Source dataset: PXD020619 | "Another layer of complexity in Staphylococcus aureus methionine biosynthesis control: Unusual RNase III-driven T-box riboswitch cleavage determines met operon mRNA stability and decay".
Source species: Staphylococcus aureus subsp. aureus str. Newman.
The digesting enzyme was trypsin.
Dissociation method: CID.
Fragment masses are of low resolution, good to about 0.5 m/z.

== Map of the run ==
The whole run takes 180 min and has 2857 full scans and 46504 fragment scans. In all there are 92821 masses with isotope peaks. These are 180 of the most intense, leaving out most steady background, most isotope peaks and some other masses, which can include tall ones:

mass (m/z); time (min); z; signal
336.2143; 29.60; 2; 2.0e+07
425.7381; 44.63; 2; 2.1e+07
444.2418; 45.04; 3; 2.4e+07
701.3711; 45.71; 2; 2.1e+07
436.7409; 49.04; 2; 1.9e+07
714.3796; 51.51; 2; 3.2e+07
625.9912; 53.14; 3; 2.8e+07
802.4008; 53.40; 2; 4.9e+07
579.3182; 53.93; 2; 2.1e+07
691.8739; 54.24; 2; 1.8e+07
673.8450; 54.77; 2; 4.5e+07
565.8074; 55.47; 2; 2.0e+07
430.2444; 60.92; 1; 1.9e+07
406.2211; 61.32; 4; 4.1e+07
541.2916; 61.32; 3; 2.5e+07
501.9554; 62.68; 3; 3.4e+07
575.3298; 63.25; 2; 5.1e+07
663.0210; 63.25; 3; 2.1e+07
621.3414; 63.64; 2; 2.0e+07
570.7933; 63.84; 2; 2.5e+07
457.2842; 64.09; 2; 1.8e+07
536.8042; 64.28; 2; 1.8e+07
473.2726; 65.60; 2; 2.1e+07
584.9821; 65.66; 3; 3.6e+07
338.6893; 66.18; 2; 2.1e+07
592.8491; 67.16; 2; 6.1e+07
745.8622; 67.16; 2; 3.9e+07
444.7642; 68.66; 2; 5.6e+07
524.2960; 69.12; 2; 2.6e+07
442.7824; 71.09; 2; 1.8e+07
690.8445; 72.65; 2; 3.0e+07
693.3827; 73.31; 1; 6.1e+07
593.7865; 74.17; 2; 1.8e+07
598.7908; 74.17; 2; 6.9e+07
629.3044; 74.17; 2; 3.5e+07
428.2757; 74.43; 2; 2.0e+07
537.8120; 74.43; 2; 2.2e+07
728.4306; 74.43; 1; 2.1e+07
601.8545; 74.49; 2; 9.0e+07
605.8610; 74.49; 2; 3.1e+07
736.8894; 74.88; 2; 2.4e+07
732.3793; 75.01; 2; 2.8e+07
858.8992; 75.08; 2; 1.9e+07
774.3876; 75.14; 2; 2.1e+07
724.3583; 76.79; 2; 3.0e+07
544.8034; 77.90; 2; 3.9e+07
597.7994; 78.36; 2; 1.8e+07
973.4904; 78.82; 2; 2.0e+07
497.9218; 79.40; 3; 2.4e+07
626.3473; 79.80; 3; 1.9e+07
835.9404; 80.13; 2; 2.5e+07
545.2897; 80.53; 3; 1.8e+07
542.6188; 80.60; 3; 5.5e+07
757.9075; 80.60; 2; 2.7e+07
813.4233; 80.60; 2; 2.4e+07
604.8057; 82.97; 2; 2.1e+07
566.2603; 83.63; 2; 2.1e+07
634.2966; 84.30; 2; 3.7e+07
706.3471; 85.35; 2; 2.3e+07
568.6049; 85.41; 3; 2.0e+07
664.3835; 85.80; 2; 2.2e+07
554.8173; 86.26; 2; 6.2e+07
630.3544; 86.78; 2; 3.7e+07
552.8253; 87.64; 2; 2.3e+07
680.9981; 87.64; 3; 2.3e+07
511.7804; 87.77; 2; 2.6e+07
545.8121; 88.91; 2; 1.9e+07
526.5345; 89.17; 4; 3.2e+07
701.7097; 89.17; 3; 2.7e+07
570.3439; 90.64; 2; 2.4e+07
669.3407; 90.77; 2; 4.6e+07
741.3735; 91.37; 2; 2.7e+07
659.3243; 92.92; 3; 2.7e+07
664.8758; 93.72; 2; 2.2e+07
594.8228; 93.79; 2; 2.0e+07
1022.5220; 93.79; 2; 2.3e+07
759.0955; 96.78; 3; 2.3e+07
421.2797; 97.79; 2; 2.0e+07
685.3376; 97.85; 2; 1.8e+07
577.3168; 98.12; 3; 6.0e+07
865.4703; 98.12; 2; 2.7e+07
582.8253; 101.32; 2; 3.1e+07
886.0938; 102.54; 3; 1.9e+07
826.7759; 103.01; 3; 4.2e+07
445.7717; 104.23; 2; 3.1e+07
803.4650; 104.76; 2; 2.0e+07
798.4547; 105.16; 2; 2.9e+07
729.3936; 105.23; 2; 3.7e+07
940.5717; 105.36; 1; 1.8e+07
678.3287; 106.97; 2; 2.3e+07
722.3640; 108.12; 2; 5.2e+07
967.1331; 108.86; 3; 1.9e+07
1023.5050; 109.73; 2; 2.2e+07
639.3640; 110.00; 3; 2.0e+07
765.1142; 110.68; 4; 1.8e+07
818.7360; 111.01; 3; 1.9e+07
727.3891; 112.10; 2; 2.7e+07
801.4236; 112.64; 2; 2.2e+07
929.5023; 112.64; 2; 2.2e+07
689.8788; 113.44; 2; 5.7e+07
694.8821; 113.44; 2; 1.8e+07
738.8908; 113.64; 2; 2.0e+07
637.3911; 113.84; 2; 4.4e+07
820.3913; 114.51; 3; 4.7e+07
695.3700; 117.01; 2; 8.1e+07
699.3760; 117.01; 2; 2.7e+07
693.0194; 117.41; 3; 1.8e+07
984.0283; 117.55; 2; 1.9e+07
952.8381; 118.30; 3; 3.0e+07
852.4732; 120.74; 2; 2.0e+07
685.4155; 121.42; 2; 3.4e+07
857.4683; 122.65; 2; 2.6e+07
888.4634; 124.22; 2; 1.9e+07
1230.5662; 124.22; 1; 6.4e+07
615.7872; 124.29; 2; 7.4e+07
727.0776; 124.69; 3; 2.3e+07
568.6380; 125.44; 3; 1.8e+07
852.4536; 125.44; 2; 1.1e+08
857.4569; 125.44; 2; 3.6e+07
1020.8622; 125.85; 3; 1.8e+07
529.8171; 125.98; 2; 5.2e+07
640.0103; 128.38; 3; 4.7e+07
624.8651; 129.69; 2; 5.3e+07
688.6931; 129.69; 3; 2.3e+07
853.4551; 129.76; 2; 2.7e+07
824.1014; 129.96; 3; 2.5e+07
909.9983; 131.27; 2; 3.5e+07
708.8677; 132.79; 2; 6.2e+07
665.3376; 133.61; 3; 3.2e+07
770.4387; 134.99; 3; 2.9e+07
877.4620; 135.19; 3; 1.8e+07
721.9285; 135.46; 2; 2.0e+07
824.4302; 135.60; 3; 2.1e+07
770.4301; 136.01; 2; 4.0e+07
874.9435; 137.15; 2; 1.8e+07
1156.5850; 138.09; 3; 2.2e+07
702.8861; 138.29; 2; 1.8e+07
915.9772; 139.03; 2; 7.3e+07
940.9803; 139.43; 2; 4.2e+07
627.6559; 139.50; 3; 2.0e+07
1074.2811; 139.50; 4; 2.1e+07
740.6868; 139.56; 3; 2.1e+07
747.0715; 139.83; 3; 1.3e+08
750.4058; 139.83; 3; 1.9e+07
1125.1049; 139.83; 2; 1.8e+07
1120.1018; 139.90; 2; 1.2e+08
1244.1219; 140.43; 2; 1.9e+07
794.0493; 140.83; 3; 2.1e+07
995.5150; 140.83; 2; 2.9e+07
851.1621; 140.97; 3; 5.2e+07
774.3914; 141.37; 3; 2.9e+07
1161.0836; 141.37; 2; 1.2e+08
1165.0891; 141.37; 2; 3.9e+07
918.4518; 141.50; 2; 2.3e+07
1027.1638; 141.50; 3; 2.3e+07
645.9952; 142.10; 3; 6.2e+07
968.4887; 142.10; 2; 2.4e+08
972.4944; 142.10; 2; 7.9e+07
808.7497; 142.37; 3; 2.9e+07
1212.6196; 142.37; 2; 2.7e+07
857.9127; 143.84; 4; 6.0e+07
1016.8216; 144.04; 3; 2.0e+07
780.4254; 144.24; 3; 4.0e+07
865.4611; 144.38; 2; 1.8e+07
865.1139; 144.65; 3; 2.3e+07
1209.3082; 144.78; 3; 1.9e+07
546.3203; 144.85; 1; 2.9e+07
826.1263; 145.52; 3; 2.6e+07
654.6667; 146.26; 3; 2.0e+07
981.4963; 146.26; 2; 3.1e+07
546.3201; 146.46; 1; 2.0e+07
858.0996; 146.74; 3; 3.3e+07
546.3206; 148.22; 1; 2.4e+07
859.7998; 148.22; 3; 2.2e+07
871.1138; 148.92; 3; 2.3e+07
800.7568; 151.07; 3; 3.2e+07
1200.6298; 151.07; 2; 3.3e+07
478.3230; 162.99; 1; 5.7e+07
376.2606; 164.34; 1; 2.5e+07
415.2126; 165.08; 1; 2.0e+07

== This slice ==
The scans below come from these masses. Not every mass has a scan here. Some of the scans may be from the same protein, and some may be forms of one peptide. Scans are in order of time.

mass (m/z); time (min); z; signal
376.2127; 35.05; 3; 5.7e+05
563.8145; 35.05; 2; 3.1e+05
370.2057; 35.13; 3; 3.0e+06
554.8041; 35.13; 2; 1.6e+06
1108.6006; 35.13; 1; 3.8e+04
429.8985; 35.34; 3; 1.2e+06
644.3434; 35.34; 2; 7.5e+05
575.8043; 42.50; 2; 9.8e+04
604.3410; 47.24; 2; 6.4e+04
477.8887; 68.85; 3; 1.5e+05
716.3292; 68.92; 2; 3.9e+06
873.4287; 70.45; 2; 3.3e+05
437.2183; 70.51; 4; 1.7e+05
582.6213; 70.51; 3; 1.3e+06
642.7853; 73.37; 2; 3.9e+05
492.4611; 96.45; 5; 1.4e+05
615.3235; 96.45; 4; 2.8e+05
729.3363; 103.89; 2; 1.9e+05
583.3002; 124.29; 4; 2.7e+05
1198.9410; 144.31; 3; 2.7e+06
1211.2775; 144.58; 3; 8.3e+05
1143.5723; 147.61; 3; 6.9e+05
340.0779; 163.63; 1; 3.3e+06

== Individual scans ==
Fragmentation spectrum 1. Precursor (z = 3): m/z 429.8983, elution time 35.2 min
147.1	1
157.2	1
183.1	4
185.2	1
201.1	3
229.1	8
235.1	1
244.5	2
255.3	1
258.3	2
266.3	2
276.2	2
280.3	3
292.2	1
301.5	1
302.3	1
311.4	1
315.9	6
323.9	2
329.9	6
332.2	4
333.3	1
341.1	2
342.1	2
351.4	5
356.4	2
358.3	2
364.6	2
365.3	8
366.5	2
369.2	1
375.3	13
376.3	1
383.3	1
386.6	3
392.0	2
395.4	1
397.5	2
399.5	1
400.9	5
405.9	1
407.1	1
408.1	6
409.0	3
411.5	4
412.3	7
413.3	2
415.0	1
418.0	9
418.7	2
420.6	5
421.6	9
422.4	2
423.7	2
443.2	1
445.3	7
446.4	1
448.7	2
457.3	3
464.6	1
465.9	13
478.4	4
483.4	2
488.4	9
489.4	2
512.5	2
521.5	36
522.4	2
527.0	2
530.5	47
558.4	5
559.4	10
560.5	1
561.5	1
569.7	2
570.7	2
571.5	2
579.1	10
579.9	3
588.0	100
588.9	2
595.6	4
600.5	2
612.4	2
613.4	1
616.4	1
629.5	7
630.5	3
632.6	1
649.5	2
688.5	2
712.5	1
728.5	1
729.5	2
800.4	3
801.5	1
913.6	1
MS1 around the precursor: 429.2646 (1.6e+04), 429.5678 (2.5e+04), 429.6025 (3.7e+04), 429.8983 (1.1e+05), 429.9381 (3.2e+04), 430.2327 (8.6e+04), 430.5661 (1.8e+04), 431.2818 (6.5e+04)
Proposed peptides: {"LDENKEALVEK": "99%"}
Protein: 6-phosphogluconate dehydrogenase, decarboxylating (gnd, P63334)
Fragment ions:
276.2  y2
375.3  y3
488.4  y4
559.4  y5
280.3  y5 2+
688.5  y6
465.9  y8 2+
530.5  y9 2+
588.0  y10 2+
229.1  b2
600.5  b5
729.5  b6
365.3  b6 2+
800.4  b7
258.3  y2-H2O
521.5  y9-H2O 2+
579.1  y10-H2O 2+
201.1  a2
376.3  y3 M+1
489.4  y4 M+1
560.5  y5 M+1
801.5  b7 M+1

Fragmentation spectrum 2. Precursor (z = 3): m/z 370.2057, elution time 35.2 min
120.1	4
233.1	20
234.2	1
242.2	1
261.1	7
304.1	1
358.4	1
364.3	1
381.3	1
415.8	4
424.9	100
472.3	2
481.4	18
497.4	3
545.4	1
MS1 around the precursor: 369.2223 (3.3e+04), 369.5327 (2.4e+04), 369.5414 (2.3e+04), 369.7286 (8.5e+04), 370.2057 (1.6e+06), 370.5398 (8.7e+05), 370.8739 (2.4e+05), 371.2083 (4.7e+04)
Proposed peptides: {"FISSIKEER": "99%"}
Protein: 6-phosphogluconate dehydrogenase, decarboxylating (gnd, P63334)
Fragment ions:
424.9  y7 2+
481.4  y8 2+
261.1  b2
415.8  y7-H2O 2+
233.1  a2

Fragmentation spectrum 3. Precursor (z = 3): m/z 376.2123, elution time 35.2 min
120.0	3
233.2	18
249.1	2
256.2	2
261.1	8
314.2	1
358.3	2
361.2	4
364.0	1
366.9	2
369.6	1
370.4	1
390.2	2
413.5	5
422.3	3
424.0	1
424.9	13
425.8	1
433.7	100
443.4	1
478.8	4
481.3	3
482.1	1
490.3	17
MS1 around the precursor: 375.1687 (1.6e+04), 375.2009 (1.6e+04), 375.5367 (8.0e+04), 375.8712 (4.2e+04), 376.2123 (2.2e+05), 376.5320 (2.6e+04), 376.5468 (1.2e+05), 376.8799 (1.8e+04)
Compared with scan 2, this peptide measures about 18.02 Da heavier. Recurring here: scan 2's b2. Moved by the same mass, divided by the ion's charge: scan 2's y7 2+ to 433.7, y8 2+ to 490.3.
Proposed peptides: {"FISSIK[Label:13C(6)15N(2)]EER[Label:13C(6)15N(4)]": "99%"}
Protein: 6-phosphogluconate dehydrogenase, decarboxylating (gnd, P63334)
Fragment ions:
433.7  y7 2+
490.3  y8 2+
261.1  b2
424.9  y7-H2O 2+
481.3  y8-H2O 2+
233.2  a2

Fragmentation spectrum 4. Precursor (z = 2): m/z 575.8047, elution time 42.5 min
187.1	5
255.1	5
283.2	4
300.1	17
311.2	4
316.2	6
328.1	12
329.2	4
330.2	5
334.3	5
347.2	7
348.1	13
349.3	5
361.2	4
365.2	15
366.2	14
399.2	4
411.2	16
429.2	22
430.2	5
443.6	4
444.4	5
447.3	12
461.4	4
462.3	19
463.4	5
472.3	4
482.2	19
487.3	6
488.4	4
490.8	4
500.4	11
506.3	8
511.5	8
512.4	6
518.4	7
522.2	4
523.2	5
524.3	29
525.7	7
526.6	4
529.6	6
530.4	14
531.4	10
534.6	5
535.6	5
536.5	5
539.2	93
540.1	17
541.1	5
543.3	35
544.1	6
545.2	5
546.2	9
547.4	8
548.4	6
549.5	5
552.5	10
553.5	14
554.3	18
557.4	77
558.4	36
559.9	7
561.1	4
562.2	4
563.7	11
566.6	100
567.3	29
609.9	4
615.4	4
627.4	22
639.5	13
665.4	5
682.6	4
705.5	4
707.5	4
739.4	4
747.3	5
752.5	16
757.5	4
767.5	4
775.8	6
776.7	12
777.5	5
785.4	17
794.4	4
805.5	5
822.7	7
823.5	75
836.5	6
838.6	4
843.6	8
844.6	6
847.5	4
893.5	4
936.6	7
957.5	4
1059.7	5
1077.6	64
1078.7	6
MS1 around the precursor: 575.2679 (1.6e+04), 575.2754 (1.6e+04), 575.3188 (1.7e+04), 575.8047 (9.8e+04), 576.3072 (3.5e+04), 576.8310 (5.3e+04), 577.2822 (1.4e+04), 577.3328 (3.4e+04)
Proposed peptides: no peptide assigned

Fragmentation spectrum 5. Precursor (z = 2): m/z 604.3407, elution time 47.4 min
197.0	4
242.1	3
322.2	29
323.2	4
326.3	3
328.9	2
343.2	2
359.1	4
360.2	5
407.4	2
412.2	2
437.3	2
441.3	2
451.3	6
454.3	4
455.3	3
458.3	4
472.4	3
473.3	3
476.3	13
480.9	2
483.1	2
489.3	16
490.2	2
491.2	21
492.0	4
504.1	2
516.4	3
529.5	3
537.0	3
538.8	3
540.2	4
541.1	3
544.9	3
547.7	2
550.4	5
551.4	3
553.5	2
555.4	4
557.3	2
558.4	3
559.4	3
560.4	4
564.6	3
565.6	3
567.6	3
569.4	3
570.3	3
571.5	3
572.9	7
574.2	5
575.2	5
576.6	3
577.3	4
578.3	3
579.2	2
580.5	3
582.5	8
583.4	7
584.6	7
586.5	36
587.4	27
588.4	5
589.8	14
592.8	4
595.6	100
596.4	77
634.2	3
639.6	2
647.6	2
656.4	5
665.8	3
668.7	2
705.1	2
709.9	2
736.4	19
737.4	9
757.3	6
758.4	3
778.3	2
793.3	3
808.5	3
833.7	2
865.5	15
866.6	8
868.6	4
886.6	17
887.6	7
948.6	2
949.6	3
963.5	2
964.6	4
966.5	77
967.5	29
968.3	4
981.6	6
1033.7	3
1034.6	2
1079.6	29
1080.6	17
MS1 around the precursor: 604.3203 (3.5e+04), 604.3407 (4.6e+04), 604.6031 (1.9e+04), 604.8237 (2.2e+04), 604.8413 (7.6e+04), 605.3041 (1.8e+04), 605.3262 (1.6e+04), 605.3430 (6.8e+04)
Proposed peptides: unassigned

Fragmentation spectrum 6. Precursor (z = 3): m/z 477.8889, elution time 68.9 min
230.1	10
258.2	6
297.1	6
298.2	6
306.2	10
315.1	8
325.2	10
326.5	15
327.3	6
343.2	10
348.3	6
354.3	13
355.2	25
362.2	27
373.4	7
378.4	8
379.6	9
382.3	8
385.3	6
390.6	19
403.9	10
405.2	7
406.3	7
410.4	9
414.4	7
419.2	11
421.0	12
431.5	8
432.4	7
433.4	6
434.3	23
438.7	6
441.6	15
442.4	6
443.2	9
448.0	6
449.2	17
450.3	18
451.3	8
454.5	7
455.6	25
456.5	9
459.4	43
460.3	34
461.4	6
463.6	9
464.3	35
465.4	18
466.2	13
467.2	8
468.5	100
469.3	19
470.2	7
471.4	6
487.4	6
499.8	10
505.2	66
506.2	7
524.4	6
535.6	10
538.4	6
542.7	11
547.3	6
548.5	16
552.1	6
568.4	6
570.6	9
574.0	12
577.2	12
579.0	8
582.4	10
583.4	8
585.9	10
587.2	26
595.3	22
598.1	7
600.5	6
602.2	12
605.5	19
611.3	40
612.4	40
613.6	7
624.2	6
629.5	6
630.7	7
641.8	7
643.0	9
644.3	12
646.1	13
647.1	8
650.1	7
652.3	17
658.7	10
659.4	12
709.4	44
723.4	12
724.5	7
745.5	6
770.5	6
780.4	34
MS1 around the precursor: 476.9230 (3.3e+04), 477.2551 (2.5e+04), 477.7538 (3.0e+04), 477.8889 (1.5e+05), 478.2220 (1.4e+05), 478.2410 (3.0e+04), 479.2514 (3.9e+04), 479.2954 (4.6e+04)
Proposed peptides: {"IC[Carbamidomethyl]SYAQGFAQMR": "99%"}
Protein: 6-phosphogluconate dehydrogenase, decarboxylating (gnd, P63334)
Fragment ions:
306.2  y2
434.3  y3
505.2  y4
652.3  y5
709.4  y6
355.2  y6 2+
419.2  y7 2+
524.4  b4
595.3  b5
723.4  b6
362.2  b6 2+
780.4  b7
464.3  b8 2+
499.8  b9 2+
343.2  b3-H2O
724.5  b6 M+1

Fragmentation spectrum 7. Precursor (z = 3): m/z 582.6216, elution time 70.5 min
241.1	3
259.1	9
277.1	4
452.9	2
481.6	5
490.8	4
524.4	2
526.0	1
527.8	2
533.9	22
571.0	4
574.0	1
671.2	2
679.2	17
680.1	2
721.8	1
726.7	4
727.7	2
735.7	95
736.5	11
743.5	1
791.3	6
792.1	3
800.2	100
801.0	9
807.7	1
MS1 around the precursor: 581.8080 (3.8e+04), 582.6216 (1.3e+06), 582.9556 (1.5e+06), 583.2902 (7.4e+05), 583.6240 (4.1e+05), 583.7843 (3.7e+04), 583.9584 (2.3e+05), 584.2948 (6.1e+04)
Proposed peptides: {"KDKEGVFHTQWIEE": "60%", "other": "40%"}
Protein: 6-phosphogluconate dehydrogenase, decarboxylating (gnd, P63334), if the peptide is right
Fragment ions:
277.1  y2
735.7  b12 2+
490.8  b12 3+
800.2  b13 2+
533.9  b13 3+
259.1  y2-H2O

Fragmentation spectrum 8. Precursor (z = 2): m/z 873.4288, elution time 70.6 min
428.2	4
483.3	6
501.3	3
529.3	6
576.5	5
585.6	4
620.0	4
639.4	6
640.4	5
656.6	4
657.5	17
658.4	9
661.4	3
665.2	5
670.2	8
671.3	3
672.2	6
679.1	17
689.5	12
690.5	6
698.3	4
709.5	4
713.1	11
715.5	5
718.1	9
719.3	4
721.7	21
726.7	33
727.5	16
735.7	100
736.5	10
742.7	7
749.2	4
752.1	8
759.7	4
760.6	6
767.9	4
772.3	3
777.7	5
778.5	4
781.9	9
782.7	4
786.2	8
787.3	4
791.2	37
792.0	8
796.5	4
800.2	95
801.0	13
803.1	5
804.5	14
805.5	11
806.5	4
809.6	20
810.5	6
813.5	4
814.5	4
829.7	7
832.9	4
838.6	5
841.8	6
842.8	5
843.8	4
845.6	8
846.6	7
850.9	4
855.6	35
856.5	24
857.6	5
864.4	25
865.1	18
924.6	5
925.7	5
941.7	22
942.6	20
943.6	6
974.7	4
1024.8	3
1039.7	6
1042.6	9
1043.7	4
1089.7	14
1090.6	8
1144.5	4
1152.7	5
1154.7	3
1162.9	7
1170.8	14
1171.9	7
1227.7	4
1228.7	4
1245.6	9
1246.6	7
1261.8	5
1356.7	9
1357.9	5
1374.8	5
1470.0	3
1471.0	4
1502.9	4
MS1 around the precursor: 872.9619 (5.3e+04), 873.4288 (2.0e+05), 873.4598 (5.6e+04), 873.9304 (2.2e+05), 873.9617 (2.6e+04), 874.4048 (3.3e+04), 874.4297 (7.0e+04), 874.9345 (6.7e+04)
Proposed peptides: {"KDKEGVFHTQWIEE": "99%"}
Protein: 6-phosphogluconate dehydrogenase, decarboxylating (gnd, P63334)
Fragment ions:
576.5  y4
942.6  y7
1089.7  y8
1245.6  y10
1374.8  y11
1502.9  y12
752.1  y12 2+
809.6  y13 2+
657.5  b6
804.5  b7
941.7  b8
1042.6  b9
1170.8  b10
1470.0  b12
735.7  b12 2+
800.2  b13 2+
1227.7  y10-H2O
483.3  b4-H2O
639.4  b6-H2O
1152.7  b10-H2O
726.7  b12-H2O 2+
791.2  b13-H2O 2+
679.1  b11 2+ or y11-H2O 2+
1356.7  b11 or y11-H2O
864.4  precursor-H2O 2+
658.4  b6 M+1
943.6  y7 M+1
1043.7  b9 M+1
1090.6  y8 M+1
1171.9  b10 M+1
1246.6  y10 M+1

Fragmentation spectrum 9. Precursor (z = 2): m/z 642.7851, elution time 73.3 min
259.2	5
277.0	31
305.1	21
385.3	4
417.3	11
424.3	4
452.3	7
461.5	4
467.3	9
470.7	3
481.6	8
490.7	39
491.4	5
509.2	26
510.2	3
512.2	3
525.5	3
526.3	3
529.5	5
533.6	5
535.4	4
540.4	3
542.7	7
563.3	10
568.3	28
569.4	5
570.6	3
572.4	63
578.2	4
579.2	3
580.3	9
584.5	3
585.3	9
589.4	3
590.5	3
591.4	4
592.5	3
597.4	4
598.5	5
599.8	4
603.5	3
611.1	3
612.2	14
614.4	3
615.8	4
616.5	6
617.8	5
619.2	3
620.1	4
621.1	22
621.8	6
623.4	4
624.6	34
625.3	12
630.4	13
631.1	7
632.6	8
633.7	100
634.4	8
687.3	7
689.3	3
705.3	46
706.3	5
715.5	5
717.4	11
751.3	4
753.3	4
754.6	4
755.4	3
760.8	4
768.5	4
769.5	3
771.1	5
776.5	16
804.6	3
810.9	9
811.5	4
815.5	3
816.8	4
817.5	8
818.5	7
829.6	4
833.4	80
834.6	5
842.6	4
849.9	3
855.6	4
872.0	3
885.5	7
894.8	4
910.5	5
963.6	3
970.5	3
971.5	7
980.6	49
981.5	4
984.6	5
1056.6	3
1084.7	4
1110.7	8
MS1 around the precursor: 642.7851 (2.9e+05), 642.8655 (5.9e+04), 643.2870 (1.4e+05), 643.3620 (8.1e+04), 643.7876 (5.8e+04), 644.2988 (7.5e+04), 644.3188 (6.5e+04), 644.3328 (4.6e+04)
Proposed peptides: {"[Delta:H(2)C(2)]-DYFGAHTYER": "70%", "other": "30%"}
Protein: 6-phosphogluconate dehydrogenase, decarboxylating (gnd, P63334), if the peptide is right
Fragment ions:
467.3  y3
568.3  y4
705.3  y5
776.5  y6
833.4  y7
417.3  y7 2+
980.6  y8
490.7  y8 2+
572.4  y9 2+
305.1  b2
452.3  b3
509.2  b4
580.3  b5
717.4  b6
1110.7  b9
815.5  y7-H2O
277.0  a2
424.3  a3
563.3  y9-H2O 2+ or b5-NH3
633.7  precursor-H2O 2+
510.2  b4 M+1
569.4  y4 M+1
706.3  y5 M+1
834.6  y7 M+1

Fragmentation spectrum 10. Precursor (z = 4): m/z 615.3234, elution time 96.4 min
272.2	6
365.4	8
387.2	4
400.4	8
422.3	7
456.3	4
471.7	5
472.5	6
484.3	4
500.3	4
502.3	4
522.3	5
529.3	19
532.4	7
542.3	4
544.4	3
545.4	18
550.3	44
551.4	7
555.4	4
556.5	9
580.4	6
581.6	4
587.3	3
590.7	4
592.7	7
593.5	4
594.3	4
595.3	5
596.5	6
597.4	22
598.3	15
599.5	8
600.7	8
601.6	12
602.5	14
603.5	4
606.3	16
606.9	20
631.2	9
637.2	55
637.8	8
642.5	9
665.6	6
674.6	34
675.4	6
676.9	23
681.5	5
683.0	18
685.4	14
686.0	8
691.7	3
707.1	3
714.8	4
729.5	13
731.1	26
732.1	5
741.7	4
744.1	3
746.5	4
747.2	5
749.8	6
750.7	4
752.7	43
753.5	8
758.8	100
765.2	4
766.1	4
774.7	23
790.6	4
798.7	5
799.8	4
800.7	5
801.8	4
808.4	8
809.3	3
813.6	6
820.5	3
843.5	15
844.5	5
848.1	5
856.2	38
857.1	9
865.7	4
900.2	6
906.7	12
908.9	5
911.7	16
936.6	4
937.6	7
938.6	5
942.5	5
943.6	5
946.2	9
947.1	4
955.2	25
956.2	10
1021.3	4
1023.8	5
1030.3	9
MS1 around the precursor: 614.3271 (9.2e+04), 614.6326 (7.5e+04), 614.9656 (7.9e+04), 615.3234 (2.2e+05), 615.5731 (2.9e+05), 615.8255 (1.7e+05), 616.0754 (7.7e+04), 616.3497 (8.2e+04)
Proposed peptides: {"GKNIHPTYSLEEFVNSLEKPR": "99%"}
Protein: 6-phosphogluconate dehydrogenase, decarboxylating (gnd, P63334)
Fragment ions:
400.4  y3
529.3  y4
642.5  y5
729.5  y6
843.5  y7
545.4  y9 2+
674.6  y11 2+
731.1  y12 2+
774.7  y13 2+
856.2  y14 2+
906.7  y15 2+
955.2  y16 2+
637.2  y16 3+
683.0  y17 3+
550.3  b5
911.7  b8
556.5  b10 2+
685.4  b12 2+
1030.3  b18 2+
946.2  y16-H2O 2+
758.8  b13 2+ or y19 3+
551.4  b5 M+1
844.5  y7 M+1

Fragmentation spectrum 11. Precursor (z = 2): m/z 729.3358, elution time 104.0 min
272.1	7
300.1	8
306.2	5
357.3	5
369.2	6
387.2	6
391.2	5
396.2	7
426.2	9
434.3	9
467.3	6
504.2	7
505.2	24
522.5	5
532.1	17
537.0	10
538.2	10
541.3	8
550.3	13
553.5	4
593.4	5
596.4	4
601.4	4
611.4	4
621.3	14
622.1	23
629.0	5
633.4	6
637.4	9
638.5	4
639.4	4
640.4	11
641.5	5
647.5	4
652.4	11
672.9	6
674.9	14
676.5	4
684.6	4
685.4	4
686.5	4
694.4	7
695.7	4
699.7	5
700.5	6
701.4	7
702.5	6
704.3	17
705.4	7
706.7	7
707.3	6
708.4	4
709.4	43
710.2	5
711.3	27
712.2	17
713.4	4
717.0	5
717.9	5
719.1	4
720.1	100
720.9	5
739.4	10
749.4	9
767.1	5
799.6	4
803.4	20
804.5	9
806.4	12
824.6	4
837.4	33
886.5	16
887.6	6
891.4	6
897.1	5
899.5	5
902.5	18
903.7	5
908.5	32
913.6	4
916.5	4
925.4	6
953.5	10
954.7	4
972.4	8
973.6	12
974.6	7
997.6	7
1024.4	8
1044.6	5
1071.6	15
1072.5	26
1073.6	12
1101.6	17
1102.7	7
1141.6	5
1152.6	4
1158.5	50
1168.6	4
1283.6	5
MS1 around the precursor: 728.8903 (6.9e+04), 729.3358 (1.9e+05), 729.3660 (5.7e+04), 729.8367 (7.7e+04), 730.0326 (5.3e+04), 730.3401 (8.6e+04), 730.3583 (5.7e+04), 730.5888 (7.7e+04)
Relative to scan 6, this peptide measures about 26.01 Da heavier. The peaks in common include that scan's y2, y3, y4, y5 and y6. Moved by the same mass: that scan's b4 to 550.3, b5 to 621.3, b6 to 749.4, b7 to 806.4.
Proposed peptides: {"[Delta:H(2)C(2)]-IC[Carbamidomethyl]SYAQGFAQMR": "90%"}
Protein: 6-phosphogluconate dehydrogenase, decarboxylating (gnd, P63334)
Fragment ions:
306.2  y2
434.3  y3
505.2  y4
652.4  y5
709.4  y6
837.4  y7
908.5  y8
1071.6  y9
1158.5  y10
300.1  b2
387.2  b3
550.3  b4
621.3  b5
749.4  b6
806.4  b7
953.5  b8
1024.4  b9
1152.6  b10
1283.6  b11
1141.6  y10-NH3
369.2  b3-H2O
272.1  a2
720.1  precursor-H2O 2+
710.2  y6 M+1

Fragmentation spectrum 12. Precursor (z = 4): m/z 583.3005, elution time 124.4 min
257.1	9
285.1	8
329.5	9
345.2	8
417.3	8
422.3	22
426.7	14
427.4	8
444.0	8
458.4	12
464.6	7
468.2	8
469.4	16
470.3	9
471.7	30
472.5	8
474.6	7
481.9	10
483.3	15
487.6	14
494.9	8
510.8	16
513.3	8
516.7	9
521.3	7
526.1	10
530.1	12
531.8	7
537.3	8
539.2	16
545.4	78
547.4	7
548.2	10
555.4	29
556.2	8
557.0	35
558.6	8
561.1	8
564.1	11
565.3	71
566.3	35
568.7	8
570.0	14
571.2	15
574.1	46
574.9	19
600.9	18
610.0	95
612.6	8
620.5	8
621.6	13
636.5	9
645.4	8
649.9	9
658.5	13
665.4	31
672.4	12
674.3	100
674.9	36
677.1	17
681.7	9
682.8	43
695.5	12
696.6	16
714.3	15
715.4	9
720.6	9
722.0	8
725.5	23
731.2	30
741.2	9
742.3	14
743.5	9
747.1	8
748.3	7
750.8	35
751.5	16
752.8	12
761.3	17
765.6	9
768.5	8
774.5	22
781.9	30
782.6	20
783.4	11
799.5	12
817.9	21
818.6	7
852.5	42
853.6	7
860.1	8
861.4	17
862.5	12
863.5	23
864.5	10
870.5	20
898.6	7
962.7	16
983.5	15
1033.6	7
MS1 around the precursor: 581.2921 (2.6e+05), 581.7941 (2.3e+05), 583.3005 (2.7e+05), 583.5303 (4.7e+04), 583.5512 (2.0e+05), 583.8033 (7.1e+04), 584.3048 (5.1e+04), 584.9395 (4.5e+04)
Against scan 10, the neutral mass is about 128.09 Da lighter. Recurring here: that scan's y9 2+, y11 2+, y12 2+, y13 2+ and y17 3+. Moved by the same mass, divided by the ion's charge: that scan's b12 2+ to 621.6 (b10 2+ here).
Proposed peptides: {"[Carbamidomethyl]-NIHPTYSLEEFVNSLEKPR": "70%", "NIH[Carbamidomethyl]PTYSLEEFVNSLEKPR": "10%", "other": "20%"}
Protein: 6-phosphogluconate dehydrogenase, decarboxylating (gnd, P63334), if the peptide is right
Fragment ions for the leading candidate:
545.4  y9 2+
610.0  y10 2+
674.3  y11 2+
731.2  y12 2+
774.5  y13 2+
682.8  y17 3+
285.1  b2
620.5  b5
870.5  b7
983.5  b8
557.0  b9 2+
621.6  b10 2+
257.1  a2
422.3  b3 or y7 2+

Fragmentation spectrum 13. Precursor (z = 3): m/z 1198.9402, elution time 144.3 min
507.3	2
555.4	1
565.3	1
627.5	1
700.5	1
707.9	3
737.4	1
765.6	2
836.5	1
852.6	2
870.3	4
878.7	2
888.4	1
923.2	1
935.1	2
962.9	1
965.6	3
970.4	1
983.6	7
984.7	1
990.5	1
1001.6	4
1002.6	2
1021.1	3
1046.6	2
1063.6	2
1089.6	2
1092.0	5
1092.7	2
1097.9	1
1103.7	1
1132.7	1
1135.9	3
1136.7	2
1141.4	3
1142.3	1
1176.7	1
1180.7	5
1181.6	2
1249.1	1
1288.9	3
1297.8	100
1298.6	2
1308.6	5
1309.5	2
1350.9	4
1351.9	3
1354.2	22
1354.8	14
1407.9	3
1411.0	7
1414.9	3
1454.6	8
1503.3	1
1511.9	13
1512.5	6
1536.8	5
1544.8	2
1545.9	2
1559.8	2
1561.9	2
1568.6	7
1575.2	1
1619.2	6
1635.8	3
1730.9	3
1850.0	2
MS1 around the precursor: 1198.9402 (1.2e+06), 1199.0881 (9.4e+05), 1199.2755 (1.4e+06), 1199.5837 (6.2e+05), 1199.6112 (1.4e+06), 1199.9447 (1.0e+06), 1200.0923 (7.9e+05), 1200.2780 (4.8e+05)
Proposed peptides: {"ATDATIDSLLPLLDDGDILIDGGNTNYQDTIR[Label:13C(6)15N(4)]R[Label:13C(6)15N(4)]": "90%"}
Protein: 6-phosphogluconate dehydrogenase, decarboxylating (gnd, P63334)
Fragment ions:
1414.9  y12
707.9  y12 2+
1021.1  y18 2+
1297.8  y23 2+
1354.2  y24 2+
1411.0  y25 2+
1454.6  y26 2+
1511.9  y27 2+
1568.6  y28 2+
1001.6  b10
870.3  b9-H2O
1536.8  b15-H2O
1002.6  b10 M+1

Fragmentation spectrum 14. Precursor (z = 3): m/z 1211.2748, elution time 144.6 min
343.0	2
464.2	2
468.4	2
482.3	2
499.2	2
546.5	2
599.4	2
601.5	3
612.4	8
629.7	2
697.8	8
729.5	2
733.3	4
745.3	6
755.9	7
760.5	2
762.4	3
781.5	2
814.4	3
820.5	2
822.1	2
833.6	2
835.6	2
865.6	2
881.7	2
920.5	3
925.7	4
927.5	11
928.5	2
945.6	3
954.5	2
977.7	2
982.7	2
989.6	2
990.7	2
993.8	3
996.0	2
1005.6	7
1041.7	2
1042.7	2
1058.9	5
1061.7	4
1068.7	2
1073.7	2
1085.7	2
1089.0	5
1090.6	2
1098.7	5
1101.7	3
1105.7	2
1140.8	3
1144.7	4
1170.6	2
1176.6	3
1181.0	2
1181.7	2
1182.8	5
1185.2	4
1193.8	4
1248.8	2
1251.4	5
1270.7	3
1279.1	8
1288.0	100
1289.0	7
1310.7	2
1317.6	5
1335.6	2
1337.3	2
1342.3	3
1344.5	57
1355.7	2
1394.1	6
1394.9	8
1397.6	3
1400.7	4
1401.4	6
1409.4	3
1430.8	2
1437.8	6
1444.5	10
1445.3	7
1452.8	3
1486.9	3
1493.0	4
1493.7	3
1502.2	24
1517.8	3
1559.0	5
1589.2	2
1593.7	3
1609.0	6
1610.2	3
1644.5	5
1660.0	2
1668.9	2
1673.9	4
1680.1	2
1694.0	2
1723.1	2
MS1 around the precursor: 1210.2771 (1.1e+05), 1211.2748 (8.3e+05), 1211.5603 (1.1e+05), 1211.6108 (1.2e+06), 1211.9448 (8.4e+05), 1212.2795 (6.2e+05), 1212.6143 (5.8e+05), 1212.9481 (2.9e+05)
Proposed peptides: {"[Carbamidomethyl]-ATDATIDSLLPLLDDGDILIDGGNTNYQDTIRR": "35%", "other": "65%"}
Protein: 6-phosphogluconate dehydrogenase, decarboxylating (gnd, P63334), if the peptide is right
Fragment ions:
1394.9  y12
697.8  y12 2+
1068.7  y19 2+
1182.8  y21 2+
1288.0  y23 2+
1344.5  y24 2+
1444.5  y26 2+
1502.2  y27 2+
1609.0  y29 2+
1644.5  y30 2+
945.6  b9
1668.9  b16
1005.6  b19 2+
1486.9  b28 2+
612.4  b6-H2O
927.5  b9-H2O
928.5  b9-H2O M+1

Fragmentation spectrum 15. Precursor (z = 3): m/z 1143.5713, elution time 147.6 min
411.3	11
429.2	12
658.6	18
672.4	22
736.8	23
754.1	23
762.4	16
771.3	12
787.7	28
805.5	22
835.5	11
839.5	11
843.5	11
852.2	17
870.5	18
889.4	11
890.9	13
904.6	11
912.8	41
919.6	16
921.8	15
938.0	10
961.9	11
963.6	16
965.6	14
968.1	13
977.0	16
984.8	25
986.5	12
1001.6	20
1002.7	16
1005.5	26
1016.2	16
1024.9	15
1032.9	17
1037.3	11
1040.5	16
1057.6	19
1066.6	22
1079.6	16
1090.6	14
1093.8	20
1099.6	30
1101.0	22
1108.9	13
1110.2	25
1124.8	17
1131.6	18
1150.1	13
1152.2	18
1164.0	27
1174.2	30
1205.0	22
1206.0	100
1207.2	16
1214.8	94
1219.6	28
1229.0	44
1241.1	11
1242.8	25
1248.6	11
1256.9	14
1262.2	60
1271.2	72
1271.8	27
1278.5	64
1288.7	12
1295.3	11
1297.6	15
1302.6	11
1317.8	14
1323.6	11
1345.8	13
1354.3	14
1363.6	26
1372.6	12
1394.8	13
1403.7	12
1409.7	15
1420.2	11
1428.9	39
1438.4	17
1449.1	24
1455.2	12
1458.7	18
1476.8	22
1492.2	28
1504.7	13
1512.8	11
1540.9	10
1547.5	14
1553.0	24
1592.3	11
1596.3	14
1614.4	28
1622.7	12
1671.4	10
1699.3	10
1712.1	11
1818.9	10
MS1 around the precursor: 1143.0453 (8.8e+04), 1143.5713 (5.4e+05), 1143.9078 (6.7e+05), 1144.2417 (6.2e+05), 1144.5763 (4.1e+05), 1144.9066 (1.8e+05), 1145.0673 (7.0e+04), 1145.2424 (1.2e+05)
Compared with scan 13, the neutral mass is about 166.11 Da lighter. Shared peaks include that scan's b10. Shifted by that mass, divided by the ion's charge: scan 13's y12 to 1248.6 (y11 here), y18 2+ to 938.0 (y17 2+ here), y23 2+ to 1214.8 (y22 2+ here), y24 2+ to 1271.2 (y23 2+ here), y27 2+ to 1428.9 (y26 2+ here).
Proposed peptides: {"ATDATIDSLLPLLDDGDILIDGGNTNYQDTIR[Label:13C(6)15N(4)]": "90%"}
Protein: 6-phosphogluconate dehydrogenase, decarboxylating (gnd, P63334)
Fragment ions:
805.5  y6
919.6  y7
1248.6  y11
1363.6  y12
1476.8  y13
938.0  y17 2+
1214.8  y22 2+
1271.2  y23 2+
1428.9  y26 2+
1001.6  b10
977.0  b19 2+
1622.7  b31 2+
1262.2  y23-H2O 2+
870.5  b9-H2O
1458.7  y13-H2O or b28 2+
1002.7  b10 M+1

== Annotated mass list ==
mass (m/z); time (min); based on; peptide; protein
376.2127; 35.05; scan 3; FISSIK[Label:13C(6)15N(2)]EER[Label:13C(6)15N(4)]; gnd
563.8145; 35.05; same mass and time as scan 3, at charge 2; FISSIK[Label:13C(6)15N(2)]EER[Label:13C(6)15N(4)]; gnd
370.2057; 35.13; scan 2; FISSIKEER; gnd
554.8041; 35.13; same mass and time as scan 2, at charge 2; FISSIKEER; gnd
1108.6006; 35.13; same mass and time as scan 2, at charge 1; FISSIKEER; gnd
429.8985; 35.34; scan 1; LDENKEALVEK; gnd
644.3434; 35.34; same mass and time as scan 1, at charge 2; LDENKEALVEK; gnd
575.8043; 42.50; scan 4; unknown; -
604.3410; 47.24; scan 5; unknown; -
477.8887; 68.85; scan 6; IC[Carbamidomethyl]SYAQGFAQMR; gnd
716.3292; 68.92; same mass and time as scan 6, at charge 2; IC[Carbamidomethyl]SYAQGFAQMR; gnd
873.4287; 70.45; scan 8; KDKEGVFHTQWIEE; gnd
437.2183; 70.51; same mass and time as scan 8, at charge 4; KDKEGVFHTQWIEE; gnd
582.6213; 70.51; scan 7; KDKEGVFHTQWIEE (uncertain); gnd, if the peptide is right
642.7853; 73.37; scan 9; [Delta:H(2)C(2)]-DYFGAHTYER (uncertain); gnd, if the peptide is right
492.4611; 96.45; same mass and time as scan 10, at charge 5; GKNIHPTYSLEEFVNSLEKPR; gnd
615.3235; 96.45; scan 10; GKNIHPTYSLEEFVNSLEKPR; gnd
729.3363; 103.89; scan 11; [Delta:H(2)C(2)]-IC[Carbamidomethyl]SYAQGFAQMR; gnd
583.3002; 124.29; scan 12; [Carbamidomethyl]-NIHPTYSLEEFVNSLEKPR (uncertain); gnd, if the peptide is right
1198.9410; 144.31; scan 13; ATDATIDSLLPLLDDGDILIDGGNTNYQDTIR[Label:13C(6)15N(4)]R[Label:13C(6)15N(4)]; gnd
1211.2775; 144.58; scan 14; [Carbamidomethyl]-ATDATIDSLLPLLDDGDILIDGGNTNYQDTIRR (only a guess); gnd, if the peptide is right
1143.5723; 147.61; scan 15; ATDATIDSLLPLLDDGDILIDGGNTNYQDTIR[Label:13C(6)15N(4)]; gnd
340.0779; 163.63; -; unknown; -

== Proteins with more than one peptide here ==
- Scans 1, 2, 3, 6, 8, 10, 11, 13 and 15: 7 peptides of 6-phosphogluconate dehydrogenase, decarboxylating (gnd, P63334). These scans cover residues 47-67, 78-110, 241-251, 287-295, 329-340 and 455-468 of its 468 residues. Scans 7, 9, 12 and 14 may belong here too.